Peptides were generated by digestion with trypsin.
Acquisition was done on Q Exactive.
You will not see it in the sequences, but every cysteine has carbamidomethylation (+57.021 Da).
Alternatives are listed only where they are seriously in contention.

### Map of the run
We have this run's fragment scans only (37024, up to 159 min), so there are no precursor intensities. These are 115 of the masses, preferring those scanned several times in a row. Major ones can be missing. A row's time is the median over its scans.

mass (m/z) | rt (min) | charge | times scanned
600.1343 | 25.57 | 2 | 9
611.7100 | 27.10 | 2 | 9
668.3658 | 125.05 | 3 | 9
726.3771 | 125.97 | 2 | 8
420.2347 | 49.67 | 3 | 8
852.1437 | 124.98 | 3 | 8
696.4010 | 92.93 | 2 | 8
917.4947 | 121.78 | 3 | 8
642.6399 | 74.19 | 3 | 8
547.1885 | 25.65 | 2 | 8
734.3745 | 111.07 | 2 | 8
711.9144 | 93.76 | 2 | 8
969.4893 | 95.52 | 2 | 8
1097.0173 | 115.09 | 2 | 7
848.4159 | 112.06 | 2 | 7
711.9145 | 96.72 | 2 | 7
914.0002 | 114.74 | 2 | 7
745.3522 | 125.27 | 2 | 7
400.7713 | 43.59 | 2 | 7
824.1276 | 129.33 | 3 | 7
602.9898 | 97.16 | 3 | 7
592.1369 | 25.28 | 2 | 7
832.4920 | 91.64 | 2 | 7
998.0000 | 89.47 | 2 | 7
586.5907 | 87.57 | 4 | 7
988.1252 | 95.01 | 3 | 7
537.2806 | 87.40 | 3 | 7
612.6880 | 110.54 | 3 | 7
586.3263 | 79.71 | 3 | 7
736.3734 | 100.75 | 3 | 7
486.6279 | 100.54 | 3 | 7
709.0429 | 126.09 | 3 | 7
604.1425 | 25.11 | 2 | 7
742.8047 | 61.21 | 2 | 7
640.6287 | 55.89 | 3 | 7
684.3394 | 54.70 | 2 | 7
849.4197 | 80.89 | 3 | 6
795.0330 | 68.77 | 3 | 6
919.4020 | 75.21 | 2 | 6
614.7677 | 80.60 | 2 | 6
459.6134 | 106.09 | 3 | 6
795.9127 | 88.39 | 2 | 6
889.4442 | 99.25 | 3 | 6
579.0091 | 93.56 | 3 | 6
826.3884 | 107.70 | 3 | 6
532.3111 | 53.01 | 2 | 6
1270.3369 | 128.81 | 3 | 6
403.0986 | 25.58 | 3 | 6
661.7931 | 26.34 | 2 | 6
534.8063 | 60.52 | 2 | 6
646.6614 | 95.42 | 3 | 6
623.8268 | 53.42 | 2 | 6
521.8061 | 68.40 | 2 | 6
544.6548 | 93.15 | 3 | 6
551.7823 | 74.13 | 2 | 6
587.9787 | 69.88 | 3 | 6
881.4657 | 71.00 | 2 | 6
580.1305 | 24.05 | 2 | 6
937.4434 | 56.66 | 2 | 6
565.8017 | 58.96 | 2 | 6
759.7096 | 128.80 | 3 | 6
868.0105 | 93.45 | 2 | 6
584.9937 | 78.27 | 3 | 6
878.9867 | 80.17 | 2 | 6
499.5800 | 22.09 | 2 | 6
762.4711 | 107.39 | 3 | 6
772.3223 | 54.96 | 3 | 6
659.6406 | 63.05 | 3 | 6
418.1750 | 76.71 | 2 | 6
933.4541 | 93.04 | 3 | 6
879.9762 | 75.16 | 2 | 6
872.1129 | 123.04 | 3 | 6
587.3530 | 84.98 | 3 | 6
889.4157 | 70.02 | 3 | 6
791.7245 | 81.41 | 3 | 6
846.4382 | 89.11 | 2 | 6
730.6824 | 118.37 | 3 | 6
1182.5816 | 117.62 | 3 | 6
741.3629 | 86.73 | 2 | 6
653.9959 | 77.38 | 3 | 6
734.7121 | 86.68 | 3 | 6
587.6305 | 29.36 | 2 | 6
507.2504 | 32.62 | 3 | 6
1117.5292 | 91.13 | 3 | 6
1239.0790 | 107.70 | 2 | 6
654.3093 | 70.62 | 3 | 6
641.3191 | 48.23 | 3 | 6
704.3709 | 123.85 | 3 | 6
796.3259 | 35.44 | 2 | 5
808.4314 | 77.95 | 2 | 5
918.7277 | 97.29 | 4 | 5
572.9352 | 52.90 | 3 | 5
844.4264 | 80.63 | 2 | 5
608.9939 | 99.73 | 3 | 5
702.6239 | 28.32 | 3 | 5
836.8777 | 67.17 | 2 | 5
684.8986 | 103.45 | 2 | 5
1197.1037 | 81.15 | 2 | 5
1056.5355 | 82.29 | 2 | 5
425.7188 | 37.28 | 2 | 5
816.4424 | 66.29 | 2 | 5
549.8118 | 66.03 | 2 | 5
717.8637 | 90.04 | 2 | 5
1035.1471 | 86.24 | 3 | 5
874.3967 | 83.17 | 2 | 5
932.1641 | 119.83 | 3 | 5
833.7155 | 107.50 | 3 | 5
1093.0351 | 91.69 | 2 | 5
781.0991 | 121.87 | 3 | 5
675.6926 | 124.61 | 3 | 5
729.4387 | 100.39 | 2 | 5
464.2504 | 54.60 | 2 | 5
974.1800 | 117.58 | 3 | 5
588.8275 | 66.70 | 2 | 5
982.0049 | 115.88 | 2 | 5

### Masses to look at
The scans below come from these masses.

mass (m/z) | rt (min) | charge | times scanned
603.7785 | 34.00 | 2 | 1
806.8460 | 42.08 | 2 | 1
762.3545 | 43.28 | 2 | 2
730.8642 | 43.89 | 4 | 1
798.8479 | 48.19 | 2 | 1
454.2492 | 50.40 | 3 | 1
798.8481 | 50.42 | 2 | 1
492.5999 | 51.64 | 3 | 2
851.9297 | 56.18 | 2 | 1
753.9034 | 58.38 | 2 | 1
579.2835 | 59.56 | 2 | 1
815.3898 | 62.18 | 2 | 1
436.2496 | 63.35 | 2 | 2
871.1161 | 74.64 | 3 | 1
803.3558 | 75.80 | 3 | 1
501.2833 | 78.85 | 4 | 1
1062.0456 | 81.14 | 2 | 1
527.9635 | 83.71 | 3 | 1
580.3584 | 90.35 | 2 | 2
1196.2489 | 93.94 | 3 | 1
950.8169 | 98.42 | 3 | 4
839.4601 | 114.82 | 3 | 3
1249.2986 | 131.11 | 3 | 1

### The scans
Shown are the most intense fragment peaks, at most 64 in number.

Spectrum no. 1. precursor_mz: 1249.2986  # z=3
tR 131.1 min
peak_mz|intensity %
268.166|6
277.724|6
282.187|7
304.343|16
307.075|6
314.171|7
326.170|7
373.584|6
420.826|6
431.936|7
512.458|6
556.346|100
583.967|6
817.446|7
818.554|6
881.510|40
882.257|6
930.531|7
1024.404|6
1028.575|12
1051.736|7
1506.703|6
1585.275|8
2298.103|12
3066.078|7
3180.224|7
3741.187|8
Annotated peaks: 556.346 (y5), 881.510 (y8), 1028.575 (y9), 314.171 (b3), 817.446 (b7), 930.531 (b8), 268.166 (PLG internal), 326.170 (PLD internal)
Candidate: ALELLNYLGALDDNGDLTPLGSMMAEFPLDPQLAK
Confidence: 60%
Runners-up: anything else, probability 40%

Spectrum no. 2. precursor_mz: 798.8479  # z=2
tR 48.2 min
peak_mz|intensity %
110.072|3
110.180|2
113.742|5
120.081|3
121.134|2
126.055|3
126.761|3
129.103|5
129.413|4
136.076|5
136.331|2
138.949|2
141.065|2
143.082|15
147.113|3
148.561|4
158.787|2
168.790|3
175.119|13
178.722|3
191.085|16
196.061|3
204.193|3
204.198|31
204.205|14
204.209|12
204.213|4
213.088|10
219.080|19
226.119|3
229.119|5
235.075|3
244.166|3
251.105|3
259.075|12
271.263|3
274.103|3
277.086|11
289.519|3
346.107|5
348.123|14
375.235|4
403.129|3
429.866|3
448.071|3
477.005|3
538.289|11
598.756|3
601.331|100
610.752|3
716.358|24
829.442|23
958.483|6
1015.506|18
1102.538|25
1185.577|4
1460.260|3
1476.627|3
Annotated peaks: 175.119 (y1), 375.235 (y3), 601.331 (y5), 716.358 (y6), 829.442 (y7), 958.483 (y8), 1015.506 (y9), 1102.538 (y10), 219.080 (b2), 348.123 (b3), 1185.577 (y11-CH4SO), 191.085 (a2), 213.088 (DP internal), 229.119 (ID internal), 235.075 (M(+15.99)S internal), 259.075 (EM(+15.99)-H2O internal), 274.103 (SGE internal), 277.086 (EM(+15.99) internal)
Candidate: SMEM(+15.99)SGEIDPETVR
Confidence: 90%
Runners-up: SM(+15.99)EMSGEIDPETVR, probability 5%

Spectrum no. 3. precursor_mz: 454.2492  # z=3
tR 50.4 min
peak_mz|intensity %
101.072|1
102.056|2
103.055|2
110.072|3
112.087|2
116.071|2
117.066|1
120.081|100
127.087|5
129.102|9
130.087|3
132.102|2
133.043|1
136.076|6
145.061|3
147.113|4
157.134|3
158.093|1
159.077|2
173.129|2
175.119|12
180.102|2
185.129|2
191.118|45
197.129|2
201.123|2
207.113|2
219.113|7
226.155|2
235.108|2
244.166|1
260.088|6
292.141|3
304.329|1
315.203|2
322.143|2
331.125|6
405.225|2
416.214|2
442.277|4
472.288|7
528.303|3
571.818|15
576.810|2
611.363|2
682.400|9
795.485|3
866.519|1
Annotated peaks: 175.119 (y1), 472.288 (y4), 442.277 (y8(2+)), 528.303 (y10(2+)), 571.818 (y11(2+)), 219.113 (b2), 158.093 (y1-NH3), 611.363 (y5-NH3), 682.400 (y6-NH3), 795.485 (y7-NH3), 866.519 (y8-NH3), 191.118 (a2), 117.066 (SG-CO internal), 145.061 (SG internal), 157.134 (AI-CO internal), 173.129 (LS-CO internal), 185.129 (AI internal), 201.123 (LS internal), 207.113 (FS-CO internal), 235.108 (FS internal), 260.088 (SGD internal), 331.125 (SGDA internal), 112.087 (imm R-NH3), 120.081 (imm F)
Candidate: AFSGDAIARPLSR
Confidence: 90%
Runners-up: none found

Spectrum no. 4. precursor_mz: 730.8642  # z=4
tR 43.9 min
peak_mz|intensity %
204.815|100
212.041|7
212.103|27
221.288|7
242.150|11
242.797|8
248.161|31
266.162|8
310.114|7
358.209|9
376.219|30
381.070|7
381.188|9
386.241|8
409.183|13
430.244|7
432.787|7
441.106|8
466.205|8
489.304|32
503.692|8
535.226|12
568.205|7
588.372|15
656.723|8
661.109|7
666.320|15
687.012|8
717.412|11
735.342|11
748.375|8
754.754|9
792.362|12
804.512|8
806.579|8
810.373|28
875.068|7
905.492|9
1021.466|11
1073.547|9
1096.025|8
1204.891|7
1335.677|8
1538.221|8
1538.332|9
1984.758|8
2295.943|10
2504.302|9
Annotated peaks: 248.161 (y2), 376.219 (y3), 489.304 (y4), 588.372 (y5), 717.412 (y6), 905.492 (y8), 409.183 (b4), 466.205 (b5), 666.320 (b7), 810.373 (b9), 1021.466 (b11), 735.342 (b22(3+)), 358.209 (y3-H2O), 535.226 (b6-H2O), 792.362 (b9-H2O), 381.188 (a4), 310.114 (DGH internal)
Candidate: VDGHGSISGPNEVTVHKEDGSTEVIQTK
Confidence: 90%
Runners-up: none found

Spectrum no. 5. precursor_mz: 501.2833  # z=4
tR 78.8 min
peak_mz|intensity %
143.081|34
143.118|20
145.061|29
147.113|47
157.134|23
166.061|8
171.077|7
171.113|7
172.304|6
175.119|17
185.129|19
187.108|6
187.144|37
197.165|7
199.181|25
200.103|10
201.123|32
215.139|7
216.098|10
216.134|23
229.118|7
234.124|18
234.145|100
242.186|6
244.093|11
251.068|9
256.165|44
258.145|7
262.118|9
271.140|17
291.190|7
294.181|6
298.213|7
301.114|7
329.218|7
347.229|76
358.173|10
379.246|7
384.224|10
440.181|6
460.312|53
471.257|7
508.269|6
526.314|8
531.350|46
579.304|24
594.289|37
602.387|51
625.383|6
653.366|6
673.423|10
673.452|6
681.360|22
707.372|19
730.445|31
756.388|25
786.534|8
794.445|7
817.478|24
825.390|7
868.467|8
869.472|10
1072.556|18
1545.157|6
Annotated peaks: 147.113 (y1), 234.145 (y2), 347.229 (y3), 460.312 (y4), 531.350 (y5), 602.387 (y6), 673.423 (y7), 730.445 (y8), 817.478 (y9), 242.186 (b2), 379.246 (b3), 526.314 (b4), 625.383 (b5), 868.467 (b7), 508.269 (b8(2+)), 1072.556 (b9), 216.134 (y2-H2O), 329.218 (y3-H2O), 143.081 (AA internal), 143.118 (GL-CO internal), 145.061 (SG internal), 157.134 (AI-CO internal), 171.113 (GL internal), 185.129 (AI internal), 200.103 (GAA internal), 201.123 (LS internal), 216.098 (SGA internal), 229.118 (VE internal), 234.124 (NF-CO internal), 244.093 (EN internal), 256.165 (AAI internal), 258.145 (GLS internal), 262.118 (NF internal), 271.140 (GAAA internal), 298.213 (AII internal)
Candidate: KLHFVENFGLSGAAAIISK
Confidence: 99%
Runners-up: none found

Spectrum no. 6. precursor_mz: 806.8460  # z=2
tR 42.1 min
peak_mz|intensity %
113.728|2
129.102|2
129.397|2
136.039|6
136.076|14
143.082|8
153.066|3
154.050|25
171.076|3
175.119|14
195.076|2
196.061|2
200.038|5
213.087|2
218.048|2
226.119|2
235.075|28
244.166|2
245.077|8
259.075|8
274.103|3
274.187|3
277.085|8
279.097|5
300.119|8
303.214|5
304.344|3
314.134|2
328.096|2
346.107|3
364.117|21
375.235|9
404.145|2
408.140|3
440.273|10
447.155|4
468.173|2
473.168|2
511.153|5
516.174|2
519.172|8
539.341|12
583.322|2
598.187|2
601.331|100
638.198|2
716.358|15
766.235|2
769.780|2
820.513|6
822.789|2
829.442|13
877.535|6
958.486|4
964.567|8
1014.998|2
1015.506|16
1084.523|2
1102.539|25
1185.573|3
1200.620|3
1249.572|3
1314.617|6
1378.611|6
Compared with scan 2, the neutral mass is about 16.00 Da heavier. Shared peaks include that scan's y1, y3, y5, y6, y7, y8, y9 and y10. Moved by the same mass: scan 2's b2 to 235.075, b3 to 364.117.
Annotated peaks: 175.119 (y1), 274.187 (y2), 375.235 (y3), 601.331 (y5), 716.358 (y6), 829.442 (y7), 958.486 (y8), 1015.506 (y9), 1102.539 (y10), 1249.572 (y11), 1378.611 (y12), 235.075 (b2), 364.117 (b3), 511.153 (b4), 598.187 (b5), 583.322 (y5-H2O), 1084.523 (y10-H2O), 1185.573 (y11-CH4SO), 1314.617 (y12-CH4SO), 171.076 (b2-CH4SO), 300.119 (b3-CH4SO), 346.107 (b3-H2O), 447.155 (b4-CH4SO), 766.235 (b7-H2O), 213.087 (DP internal), 259.075 (M(+15.99)E-H2O internal), 274.103 (SGE internal), 277.085 (M(+15.99)E internal)
Candidate: SM(+15.99)EM(+15.99)SGEIDPETVR
Confidence: 99%
Runners-up: none found

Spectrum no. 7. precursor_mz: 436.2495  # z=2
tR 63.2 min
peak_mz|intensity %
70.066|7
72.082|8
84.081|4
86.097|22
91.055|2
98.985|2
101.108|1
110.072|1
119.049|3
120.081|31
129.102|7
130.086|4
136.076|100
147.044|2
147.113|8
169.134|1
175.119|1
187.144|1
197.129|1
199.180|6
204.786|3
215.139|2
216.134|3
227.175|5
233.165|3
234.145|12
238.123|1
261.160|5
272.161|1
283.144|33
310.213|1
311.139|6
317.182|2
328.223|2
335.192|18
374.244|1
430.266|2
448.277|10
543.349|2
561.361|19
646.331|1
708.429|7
Annotated peaks: 147.113 (y1), 234.145 (y2), 335.192 (y3), 448.277 (y4), 561.361 (y5), 708.429 (y6), 311.139 (b2), 129.102 (y1-H2O), 130.086 (y1-NH3), 216.134 (y2-H2O), 317.182 (y3-H2O), 430.266 (y4-H2O), 543.349 (y5-H2O), 283.144 (a2), 187.144 (LT-CO internal), 197.129 (LT-H2O internal), 199.180 (LL-CO internal), 215.139 (LT internal), 227.175 (LL internal), 233.165 (FL-CO internal), 261.160 (FL internal), 310.213 (LLT-H2O internal), 328.223 (LLT internal), 374.244 (FLL internal), 84.081 (imm K-NH3), 86.097 (imm L/I), 101.108 (imm K), 120.081 (imm F), 136.076 (imm Y)
Candidate: YFLLTSK
Confidence: 99%
Runners-up: none found

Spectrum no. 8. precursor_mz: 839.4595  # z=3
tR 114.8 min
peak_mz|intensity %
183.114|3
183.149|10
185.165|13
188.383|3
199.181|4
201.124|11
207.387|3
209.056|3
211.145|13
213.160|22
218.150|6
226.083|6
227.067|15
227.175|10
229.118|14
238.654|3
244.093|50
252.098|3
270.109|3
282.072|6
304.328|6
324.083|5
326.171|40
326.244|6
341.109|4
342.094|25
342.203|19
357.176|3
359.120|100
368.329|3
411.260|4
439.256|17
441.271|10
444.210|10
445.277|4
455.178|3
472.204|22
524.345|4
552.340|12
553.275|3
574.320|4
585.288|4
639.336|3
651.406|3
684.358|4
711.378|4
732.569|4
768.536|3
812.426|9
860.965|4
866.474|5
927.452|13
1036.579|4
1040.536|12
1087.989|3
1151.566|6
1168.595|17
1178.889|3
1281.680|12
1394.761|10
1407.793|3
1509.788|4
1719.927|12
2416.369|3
Annotated peaks: 218.150 (y2), 445.277 (y4), 574.320 (y5), 711.378 (y6), 812.426 (y7), 927.452 (y8), 1040.536 (y9), 1168.595 (y10), 1281.680 (y11), 1394.761 (y12), 1509.788 (y13), 1719.927 (y15), 244.093 (b2), 359.120 (b3), 472.204 (b4), 585.288 (b5), 684.358 (b6), 201.124 (y2-NH3), 1151.566 (y10-NH3), 226.083 (b2-H2O), 227.067 (b2-NH3), 341.109 (b3-H2O), 342.094 (b3-NH3), 455.178 (b4-NH3), 444.210 (a4), 183.149 (LP-CO internal), 185.165 (LV-CO internal), 199.181 (IL-CO internal), 211.145 (LP internal), 213.160 (LV internal), 227.175 (IL internal), 229.118 (DI internal), 326.171 (PLD internal), 326.244 (ILV internal), 342.203 (DIL internal), 357.176 (QDI internal), 439.256 (LPLD internal), 441.271 (DILV internal), 552.340 (PLDLL internal)
Candidate: DQDILVLPLDLLQLDTHENLAK
Confidence: 99%
Runners-up: none found

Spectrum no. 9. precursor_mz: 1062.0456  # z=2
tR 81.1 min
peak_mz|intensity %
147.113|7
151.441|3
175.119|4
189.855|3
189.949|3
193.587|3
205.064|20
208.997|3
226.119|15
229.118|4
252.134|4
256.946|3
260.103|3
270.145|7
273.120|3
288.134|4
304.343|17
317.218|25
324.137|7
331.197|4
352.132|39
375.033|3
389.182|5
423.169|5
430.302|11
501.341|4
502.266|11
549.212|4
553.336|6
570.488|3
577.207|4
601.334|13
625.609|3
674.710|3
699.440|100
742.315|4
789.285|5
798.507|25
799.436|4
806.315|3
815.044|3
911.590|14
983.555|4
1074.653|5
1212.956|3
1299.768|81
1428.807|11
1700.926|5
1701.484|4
Annotated peaks: 147.113 (y1), 317.218 (y3), 430.302 (y4), 501.341 (y5), 699.440 (y7), 798.507 (y8), 911.590 (y9), 1074.653 (y10), 1299.768 (y12), 1428.807 (y13), 1700.926 (y16), 205.064 (b2), 352.132 (b3), 423.169 (b4), 288.134 (b3-CH4SO), 577.207 (b6-NH3), 806.315 (b8-H2O), 324.137 (a3), 226.119 (PQ internal), 252.134 (PTA-H2O internal), 270.145 (PTA internal), 273.120 (GNT internal), 389.182 (PQY internal), 502.266 (PQYI internal), 553.336 (PTAIGI internal), 601.334 (PQYIV internal)
Candidate: M(+15.99)GFAGNTEPQYIVPTAIGIK
Confidence: 99%
Runners-up: none found

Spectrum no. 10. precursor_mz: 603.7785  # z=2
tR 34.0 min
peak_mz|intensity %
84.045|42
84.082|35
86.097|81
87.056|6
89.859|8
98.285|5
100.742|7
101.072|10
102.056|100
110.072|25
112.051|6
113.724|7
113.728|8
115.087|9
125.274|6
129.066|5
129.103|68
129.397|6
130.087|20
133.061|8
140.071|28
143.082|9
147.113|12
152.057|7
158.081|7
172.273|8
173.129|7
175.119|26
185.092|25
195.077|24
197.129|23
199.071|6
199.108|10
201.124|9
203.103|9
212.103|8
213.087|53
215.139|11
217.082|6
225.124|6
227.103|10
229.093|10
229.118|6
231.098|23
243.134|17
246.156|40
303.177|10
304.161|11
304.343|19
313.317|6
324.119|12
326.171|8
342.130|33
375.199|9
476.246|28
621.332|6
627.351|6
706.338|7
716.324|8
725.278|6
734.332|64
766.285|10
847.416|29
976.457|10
Annotated peaks: 175.119 (y1), 246.156 (y2), 375.199 (y3), 476.246 (y4), 734.332 (y6), 847.416 (y7), 976.457 (y8), 231.098 (b2), 716.324 (y6-H2O), 213.087 (b2-H2O), 342.130 (b3-H2O), 102.056 (a1), 203.103 (a2), 215.139 (EL-CO internal), 225.124 (EL-H2O internal), 243.134 (EL internal), 84.045 (imm E-H2O), 86.097 (imm L/I)
Candidate: ETELEETEAR
Confidence: 99%
Runners-up: none found

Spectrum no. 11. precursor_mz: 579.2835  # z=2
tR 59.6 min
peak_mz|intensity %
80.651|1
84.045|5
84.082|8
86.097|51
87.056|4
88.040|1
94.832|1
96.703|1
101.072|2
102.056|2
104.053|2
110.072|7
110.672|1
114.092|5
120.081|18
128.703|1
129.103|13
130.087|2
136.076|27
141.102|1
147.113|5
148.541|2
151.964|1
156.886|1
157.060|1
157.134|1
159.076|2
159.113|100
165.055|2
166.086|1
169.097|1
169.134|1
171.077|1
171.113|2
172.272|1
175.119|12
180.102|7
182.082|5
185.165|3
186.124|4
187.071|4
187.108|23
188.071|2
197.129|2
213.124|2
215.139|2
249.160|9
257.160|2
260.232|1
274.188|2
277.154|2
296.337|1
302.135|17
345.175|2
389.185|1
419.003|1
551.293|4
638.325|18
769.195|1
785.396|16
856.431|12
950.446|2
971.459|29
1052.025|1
Annotated peaks: 175.119 (y1), 274.188 (y2), 551.293 (y4), 638.325 (y5), 785.396 (y6), 856.431 (y7), 971.459 (y8), 187.108 (b2), 302.135 (b3), 257.160 (y2-NH3), 169.097 (b2-H2O), 159.113 (a2), 159.076 (DA-CO internal), 187.071 (DA internal), 87.056 (imm N), 88.040 (imm D), 120.081 (imm F), 136.076 (imm Y)
Candidate: SVDAFSNYVR
Confidence: 99%
Runners-up: none found

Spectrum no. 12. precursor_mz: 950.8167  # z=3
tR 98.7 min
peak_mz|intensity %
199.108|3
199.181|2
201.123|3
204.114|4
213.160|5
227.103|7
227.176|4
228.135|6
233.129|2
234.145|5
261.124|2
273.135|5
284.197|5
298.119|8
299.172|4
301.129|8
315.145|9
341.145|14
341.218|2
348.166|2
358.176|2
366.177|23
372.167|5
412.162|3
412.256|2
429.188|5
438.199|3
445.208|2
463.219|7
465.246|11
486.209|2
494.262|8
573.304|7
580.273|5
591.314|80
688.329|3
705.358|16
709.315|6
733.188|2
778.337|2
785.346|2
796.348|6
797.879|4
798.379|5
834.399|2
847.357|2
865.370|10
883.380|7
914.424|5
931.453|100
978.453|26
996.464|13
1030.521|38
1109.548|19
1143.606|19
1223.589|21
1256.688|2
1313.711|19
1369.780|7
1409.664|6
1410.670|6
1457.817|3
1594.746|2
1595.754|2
Annotated peaks: none made
Candidate: no peptide assigned

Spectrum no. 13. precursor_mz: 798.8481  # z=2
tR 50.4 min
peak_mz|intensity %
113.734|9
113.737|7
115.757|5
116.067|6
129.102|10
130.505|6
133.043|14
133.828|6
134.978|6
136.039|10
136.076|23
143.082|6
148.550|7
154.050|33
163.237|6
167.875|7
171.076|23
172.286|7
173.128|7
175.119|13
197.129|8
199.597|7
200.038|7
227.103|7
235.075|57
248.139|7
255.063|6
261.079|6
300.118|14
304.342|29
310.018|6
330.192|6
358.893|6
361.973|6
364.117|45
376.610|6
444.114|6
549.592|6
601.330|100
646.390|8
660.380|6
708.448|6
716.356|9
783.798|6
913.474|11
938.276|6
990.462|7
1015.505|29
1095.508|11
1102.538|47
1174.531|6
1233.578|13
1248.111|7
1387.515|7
Same precursor as scan 2, but 2 min later. A modification may sit on another residue here, which would move the fragments between the two sites. The peaks in common include scan 2's y1, y5, y6, y9 and y10.
Annotated peaks: 175.119 (y1), 601.330 (y5), 716.356 (y6), 1015.505 (y9), 1102.538 (y10), 1233.578 (y11), 235.075 (b2), 364.117 (b3), 171.076 (b2-CH4SO), 300.118 (b3-CH4SO), 227.103 (PE internal)
Candidate: SM(+15.99)EMSGEIDPETVR
Confidence: 99%
Runners-up: none found

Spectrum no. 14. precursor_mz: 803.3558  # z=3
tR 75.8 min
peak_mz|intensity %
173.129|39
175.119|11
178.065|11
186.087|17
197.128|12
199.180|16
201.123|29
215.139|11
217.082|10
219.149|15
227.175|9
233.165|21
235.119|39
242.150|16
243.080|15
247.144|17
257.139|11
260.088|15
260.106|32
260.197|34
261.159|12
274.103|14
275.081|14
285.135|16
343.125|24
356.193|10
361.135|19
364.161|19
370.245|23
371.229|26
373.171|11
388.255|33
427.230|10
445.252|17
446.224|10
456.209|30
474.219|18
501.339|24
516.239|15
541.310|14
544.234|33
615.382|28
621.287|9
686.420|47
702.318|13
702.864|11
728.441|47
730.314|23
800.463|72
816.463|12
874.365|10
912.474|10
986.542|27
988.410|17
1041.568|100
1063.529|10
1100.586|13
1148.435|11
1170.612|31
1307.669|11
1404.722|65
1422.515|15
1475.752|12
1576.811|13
Annotated peaks: 260.197 (y2), 388.255 (y3), 501.339 (y4), 615.382 (y5), 686.420 (y6), 800.463 (y7), 986.542 (y8), 1100.586 (y9), 260.106 (b2), 544.234 (b4), 730.314 (b5), 874.365 (b7), 988.410 (b8), 1148.435 (b9), 1422.515 (b11), 370.245 (y3-H2O), 371.229 (y3-NH3), 702.318 (y11-NH3(2+)), 516.239 (a4), 356.193 (NIQ internal), 427.230 (ANIQ internal)
Candidate: VCFHWGSNCCNWNANIQIK
Confidence: 99%
Runners-up: none found
Likely co-fragmented peptide: ISGDTIFVTAPHEPTDGIIGVNR/3 at m/z 803.75, with 175.119 (y1), 201.123 (b2), 373.171 (b4), 445.252 (y4), 474.219 (b5), 728.441 (y7), 1041.568 (y10), 1170.612 (y11), 1307.669 (y12), 1404.722 (y13), 1475.752 (y14), 1576.811 (y15)

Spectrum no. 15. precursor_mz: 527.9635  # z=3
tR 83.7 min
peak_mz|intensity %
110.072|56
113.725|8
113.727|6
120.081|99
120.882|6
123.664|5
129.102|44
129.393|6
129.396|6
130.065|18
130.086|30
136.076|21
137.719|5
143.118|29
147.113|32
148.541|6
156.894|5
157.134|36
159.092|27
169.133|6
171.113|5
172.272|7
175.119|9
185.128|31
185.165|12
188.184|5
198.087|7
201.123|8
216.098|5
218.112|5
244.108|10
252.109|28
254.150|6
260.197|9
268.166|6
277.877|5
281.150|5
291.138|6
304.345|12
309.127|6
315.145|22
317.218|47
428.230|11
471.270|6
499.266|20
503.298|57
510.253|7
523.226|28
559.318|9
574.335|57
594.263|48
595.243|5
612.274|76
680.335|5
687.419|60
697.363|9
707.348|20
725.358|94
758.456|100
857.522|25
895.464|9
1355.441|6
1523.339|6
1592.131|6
Annotated peaks: 147.113 (y1), 260.197 (y2), 317.218 (y3), 503.298 (y4), 574.335 (y5), 687.419 (y6), 758.456 (y7), 857.522 (y8), 252.109 (b2), 612.274 (b6), 725.358 (b7), 895.464 (b9), 129.102 (y1-H2O), 130.086 (y1-NH3), 523.226 (b5-H2O), 594.263 (b6-H2O), 595.243 (b6-NH3), 707.348 (b7-H2O), 697.363 (a7), 143.118 (VA-CO internal), 157.134 (AL-CO internal), 171.113 (VA internal), 185.128 (AL internal), 198.087 (NT-H2O internal), 216.098 (NT internal), 244.108 (WG internal), 315.145 (AWG internal), 428.230 (LAWG internal), 110.072 (imm H), 159.092 (imm W)
Candidate: HNTTSALVALAWGIK
Confidence: 99%
Runners-up: none found

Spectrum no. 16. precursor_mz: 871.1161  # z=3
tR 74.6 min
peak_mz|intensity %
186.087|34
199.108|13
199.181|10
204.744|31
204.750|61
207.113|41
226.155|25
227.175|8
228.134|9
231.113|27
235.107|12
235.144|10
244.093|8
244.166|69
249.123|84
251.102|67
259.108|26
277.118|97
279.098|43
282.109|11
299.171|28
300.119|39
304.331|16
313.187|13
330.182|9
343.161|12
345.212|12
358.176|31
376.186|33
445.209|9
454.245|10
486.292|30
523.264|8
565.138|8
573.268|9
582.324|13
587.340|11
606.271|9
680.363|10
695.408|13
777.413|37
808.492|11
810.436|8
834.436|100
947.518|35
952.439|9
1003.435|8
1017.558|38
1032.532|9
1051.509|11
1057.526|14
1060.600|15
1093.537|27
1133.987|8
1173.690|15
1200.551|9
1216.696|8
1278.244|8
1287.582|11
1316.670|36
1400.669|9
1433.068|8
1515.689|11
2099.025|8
Annotated peaks: 244.166 (y2), 345.212 (y3), 680.363 (y6), 777.413 (y7), 834.436 (y8), 947.518 (y9), 1060.600 (y10), 1173.690 (y11), 277.118 (b2), 376.186 (b3), 226.155 (y2-H2O), 259.108 (b2-H2O), 358.176 (b3-H2O), 249.123 (a2), 582.324 (PKDQL internal), 695.408 (PKDQLL internal)
Candidate: EFVYTSQDPKDQLLLGPTYATPK
Confidence: 90%
Runners-up: none found

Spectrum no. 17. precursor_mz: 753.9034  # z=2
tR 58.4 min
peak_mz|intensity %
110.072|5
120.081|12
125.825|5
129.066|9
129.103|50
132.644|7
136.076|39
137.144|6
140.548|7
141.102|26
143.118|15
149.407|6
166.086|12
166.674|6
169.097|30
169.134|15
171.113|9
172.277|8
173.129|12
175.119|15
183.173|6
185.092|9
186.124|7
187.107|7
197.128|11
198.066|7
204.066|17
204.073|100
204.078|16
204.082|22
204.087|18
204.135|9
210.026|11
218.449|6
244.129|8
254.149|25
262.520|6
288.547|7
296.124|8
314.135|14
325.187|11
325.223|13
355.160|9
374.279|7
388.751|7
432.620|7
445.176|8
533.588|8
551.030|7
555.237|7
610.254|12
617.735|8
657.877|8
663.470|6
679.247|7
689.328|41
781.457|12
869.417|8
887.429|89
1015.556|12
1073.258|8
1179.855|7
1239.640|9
Annotated peaks: 204.135 (y2), 689.328 (y6), 887.429 (y8), 1239.640 (y12), 169.097 (b2), 325.187 (b4), 129.103 (y1-H2O), 186.124 (y2-H2O), 187.107 (y2-NH3), 869.417 (y8-H2O), 141.102 (a2), 254.149 (PVG internal), 355.160 (PEQ internal)
Candidate: APVGPVVPTPEQMGK
Confidence: 90%
Runners-up: none found

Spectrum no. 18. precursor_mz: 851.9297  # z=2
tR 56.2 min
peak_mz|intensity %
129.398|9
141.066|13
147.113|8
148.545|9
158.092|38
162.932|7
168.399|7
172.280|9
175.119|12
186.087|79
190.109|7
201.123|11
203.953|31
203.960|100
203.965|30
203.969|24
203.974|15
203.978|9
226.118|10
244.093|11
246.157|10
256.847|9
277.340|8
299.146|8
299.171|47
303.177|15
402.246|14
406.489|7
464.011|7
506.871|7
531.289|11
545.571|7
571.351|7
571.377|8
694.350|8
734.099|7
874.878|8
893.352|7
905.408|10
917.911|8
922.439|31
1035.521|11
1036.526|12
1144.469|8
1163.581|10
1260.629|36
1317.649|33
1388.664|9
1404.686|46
Annotated peaks: 175.119 (y1), 303.177 (y2), 402.246 (y3), 531.289 (y4), 694.350 (y5), 922.439 (y7), 1035.521 (y8), 1163.581 (y9), 1260.629 (y10), 1317.649 (y11), 1404.686 (y12), 186.087 (b2), 299.171 (b3), 905.408 (y7-NH3), 158.092 (a2), 201.123 (LS internal), 226.118 (PQ internal), 1036.526 (y8 13C)
Candidate: NALSGPQLNNYEVQR
Confidence: 99%
Runners-up: none found

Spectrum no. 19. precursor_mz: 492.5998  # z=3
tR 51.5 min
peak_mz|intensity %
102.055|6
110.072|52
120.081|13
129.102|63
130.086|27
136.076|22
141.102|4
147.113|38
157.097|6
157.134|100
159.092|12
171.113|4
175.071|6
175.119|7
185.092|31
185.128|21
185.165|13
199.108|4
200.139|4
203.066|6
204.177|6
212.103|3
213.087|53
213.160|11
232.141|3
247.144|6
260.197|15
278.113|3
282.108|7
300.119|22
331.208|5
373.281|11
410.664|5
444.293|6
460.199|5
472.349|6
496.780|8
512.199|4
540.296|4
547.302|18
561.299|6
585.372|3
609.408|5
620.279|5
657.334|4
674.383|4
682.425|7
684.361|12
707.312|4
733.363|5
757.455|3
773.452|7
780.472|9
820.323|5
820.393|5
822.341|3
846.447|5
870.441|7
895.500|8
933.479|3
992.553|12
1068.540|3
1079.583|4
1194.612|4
Annotated peaks: 147.113 (y1), 260.197 (y2), 373.281 (y3), 472.349 (y4), 609.408 (y5), 780.472 (y7), 895.500 (y8), 992.553 (y9), 496.780 (y9(2+)), 1079.583 (y10), 540.296 (y10(2+)), 1194.612 (y11), 185.128 (b2), 129.102 (y1-H2O), 130.086 (y1-NH3), 157.134 (a2), 157.097 (SP-CO internal), 175.071 (DS-CO internal), 185.092 (SP internal), 185.165 (VL-CO internal), 203.066 (DS internal), 213.087 (PD internal), 213.160 (VL internal), 282.108 (PDS-H2O internal), 300.119 (PDS internal), 512.199 (PDSPD internal), 620.279 (PDGNHV internal), 110.072 (imm H)
Candidate: ALPDSPDGNHVLLK
Confidence: 99%
Runners-up: none found

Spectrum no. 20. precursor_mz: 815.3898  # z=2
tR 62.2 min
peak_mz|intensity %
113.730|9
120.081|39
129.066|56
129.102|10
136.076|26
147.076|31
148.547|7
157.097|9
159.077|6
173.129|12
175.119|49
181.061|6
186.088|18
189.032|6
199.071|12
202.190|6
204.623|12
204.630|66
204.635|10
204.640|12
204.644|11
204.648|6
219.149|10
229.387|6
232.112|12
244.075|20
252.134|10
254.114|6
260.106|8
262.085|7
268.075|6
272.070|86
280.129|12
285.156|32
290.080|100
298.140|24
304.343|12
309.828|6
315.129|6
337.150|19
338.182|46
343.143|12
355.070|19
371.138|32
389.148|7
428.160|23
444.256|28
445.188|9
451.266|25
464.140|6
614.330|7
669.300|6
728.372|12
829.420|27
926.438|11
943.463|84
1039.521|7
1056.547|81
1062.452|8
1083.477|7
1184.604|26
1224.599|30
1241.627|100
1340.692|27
Annotated peaks: 175.119 (y1), 338.182 (y2), 451.266 (y3), 614.330 (y4), 728.372 (y5), 829.420 (y6), 943.463 (y7), 1056.547 (y8), 1184.604 (y9), 1241.627 (y10), 1340.692 (y11), 290.080 (b2), 389.148 (b3), 926.438 (y7-NH3), 1039.521 (y8-NH3), 1224.599 (y10-NH3), 272.070 (b2-H2O), 371.138 (b3-H2O), 428.160 (b4-H2O), 669.300 (b6-H2O), 262.085 (a2), 129.102 (VG-CO internal), 157.097 (VG internal), 186.088 (GQ internal), 232.112 (CV-CO internal), 260.106 (CV internal), 285.156 (VGQ internal), 445.188 (CVGQ internal), 136.076 (imm Y)
Candidate: ECVGQLNTNYIYR
Confidence: 75%
Runners-up: anything else, probability 25%

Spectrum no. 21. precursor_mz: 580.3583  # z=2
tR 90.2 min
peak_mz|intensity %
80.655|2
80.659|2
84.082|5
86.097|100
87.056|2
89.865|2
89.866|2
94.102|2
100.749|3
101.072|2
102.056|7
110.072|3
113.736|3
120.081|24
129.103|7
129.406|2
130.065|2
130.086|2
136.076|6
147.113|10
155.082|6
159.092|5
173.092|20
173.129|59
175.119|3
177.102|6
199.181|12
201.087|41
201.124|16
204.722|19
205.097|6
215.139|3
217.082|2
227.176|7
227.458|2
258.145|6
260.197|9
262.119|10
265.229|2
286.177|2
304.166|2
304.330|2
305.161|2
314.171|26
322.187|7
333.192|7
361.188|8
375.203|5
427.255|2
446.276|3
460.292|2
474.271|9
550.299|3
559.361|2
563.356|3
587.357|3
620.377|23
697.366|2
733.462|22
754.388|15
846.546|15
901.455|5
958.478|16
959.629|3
Annotated peaks: 147.113 (y1), 260.197 (y2), 563.356 (y5), 620.377 (y6), 733.462 (y7), 846.546 (y8), 959.629 (y9), 201.087 (b2), 314.171 (b3), 427.255 (b4), 129.103 (y1-H2O), 130.086 (y1-NH3), 173.092 (a2), 286.177 (a3), 177.102 (GF-CO internal), 199.181 (IL-CO internal), 205.097 (GF internal), 227.176 (IL internal), 262.119 (GGF internal), 304.166 (GFV internal), 361.188 (GGFV internal), 375.203 (LGGF internal), 84.082 (imm K-NH3), 86.097 (imm L/I), 102.056 (imm E), 120.081 (imm F)
Candidate: AEILLGGFVIK
Confidence: 99%
Runners-up: none found

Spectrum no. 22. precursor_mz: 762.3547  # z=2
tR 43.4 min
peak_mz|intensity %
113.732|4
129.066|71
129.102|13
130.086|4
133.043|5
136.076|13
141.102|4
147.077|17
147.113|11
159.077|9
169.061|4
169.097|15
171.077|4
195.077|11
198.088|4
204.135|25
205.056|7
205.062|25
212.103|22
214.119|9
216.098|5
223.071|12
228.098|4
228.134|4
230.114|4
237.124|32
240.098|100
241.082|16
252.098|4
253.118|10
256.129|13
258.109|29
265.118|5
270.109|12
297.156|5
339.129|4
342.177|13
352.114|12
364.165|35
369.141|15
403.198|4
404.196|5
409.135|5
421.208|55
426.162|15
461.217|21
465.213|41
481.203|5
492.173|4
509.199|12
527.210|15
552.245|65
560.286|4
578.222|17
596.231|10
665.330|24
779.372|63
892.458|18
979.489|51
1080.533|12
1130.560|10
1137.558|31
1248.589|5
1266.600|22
Annotated peaks: 147.113 (y1), 204.135 (y2), 364.165 (y3), 465.213 (y4), 552.245 (y5), 665.330 (y6), 779.372 (y7), 892.458 (y8), 979.489 (y9), 1080.533 (y10), 1137.558 (y11), 1266.600 (y12), 258.109 (b2), 129.102 (y1-H2O), 130.086 (y1-NH3), 1248.589 (y12-H2O), 240.098 (b2-H2O), 241.082 (b2-NH3), 369.141 (b3-H2O), 426.162 (b4-H2O), 527.210 (b5-H2O), 230.114 (a2), 159.077 (GT internal), 228.134 (IN internal), 133.043 (imm C(cam))
Candidate: EQEGTSINLSTCGK
Confidence: 99%
Runners-up: none found

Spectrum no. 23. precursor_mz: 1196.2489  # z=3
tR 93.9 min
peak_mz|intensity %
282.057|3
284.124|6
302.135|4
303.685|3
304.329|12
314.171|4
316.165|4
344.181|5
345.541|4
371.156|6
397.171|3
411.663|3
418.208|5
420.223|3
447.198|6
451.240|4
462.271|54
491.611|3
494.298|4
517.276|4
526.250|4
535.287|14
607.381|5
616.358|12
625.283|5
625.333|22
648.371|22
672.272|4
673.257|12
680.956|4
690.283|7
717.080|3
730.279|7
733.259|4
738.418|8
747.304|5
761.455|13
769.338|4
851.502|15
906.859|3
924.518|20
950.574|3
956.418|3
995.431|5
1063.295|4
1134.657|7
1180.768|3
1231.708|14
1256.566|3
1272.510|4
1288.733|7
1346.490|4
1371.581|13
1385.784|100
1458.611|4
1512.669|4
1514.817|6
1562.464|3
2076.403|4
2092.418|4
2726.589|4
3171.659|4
Annotated peaks: 462.271 (y4), 625.333 (y5), 738.418 (y6), 851.502 (y7), 950.574 (y8), 1134.657 (y10), 1231.708 (y11), 616.358 (y11(2+)), 1288.733 (y12), 1385.784 (y13), 1514.817 (y14), 447.198 (b4), 690.283 (b7), 747.304 (b8), 1272.510 (b13), 1371.581 (b14), 1458.611 (b15), 672.272 (b7-H2O), 673.257 (b7-NH3), 730.279 (b8-NH3), 284.124 (EGP internal), 302.135 (AET internal), 314.171 (IEA internal), 316.165 (PFA internal), 344.181 (ETI internal), 397.171 (PPSD internal), 494.298 (PPSVI internal), 535.287 (PGPPSV internal), 607.381 (PPSVII internal), 625.283 (PPSDEV internal)
Candidate: AFNNGGEGPPSDEVSAETIEAEPGPPSVIIYPFAK
Confidence: 90%
Runners-up: none found

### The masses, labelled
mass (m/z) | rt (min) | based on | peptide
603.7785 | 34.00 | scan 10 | ETELEETEAR
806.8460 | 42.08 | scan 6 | SM(+15.99)EM(+15.99)SGEIDPETVR
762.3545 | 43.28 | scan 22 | EQEGTSINLSTCGK
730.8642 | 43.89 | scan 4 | VDGHGSISGPNEVTVHKEDGSTEVIQTK
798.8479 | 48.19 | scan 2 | SMEM(+15.99)SGEIDPETVR (site uncertain)
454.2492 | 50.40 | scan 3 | AFSGDAIARPLSR
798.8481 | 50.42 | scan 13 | SM(+15.99)EMSGEIDPETVR
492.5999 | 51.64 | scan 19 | ALPDSPDGNHVLLK
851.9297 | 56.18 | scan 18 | NALSGPQLNNYEVQR
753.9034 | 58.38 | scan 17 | APVGPVVPTPEQMGK
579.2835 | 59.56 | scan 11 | SVDAFSNYVR
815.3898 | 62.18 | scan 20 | ECVGQLNTNYIYR (uncertain)
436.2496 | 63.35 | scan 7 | YFLLTSK
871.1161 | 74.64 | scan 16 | EFVYTSQDPKDQLLLGPTYATPK
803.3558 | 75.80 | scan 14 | VCFHWGSNCCNWNANIQIK
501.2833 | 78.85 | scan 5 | KLHFVENFGLSGAAAIISK
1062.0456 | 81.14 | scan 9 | M(+15.99)GFAGNTEPQYIVPTAIGIK
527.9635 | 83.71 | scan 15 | HNTTSALVALAWGIK
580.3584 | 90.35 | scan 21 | AEILLGGFVIK
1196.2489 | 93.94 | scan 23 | AFNNGGEGPPSDEVSAETIEAEPGPPSVIIYPFAK
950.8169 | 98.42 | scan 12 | unlabelled
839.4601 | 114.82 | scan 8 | DQDILVLPLDLLQLDTHENLAK
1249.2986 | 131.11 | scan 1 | ALELLNYLGALDDNGDLTPLGSMMAEFPLDPQLAK (uncertain)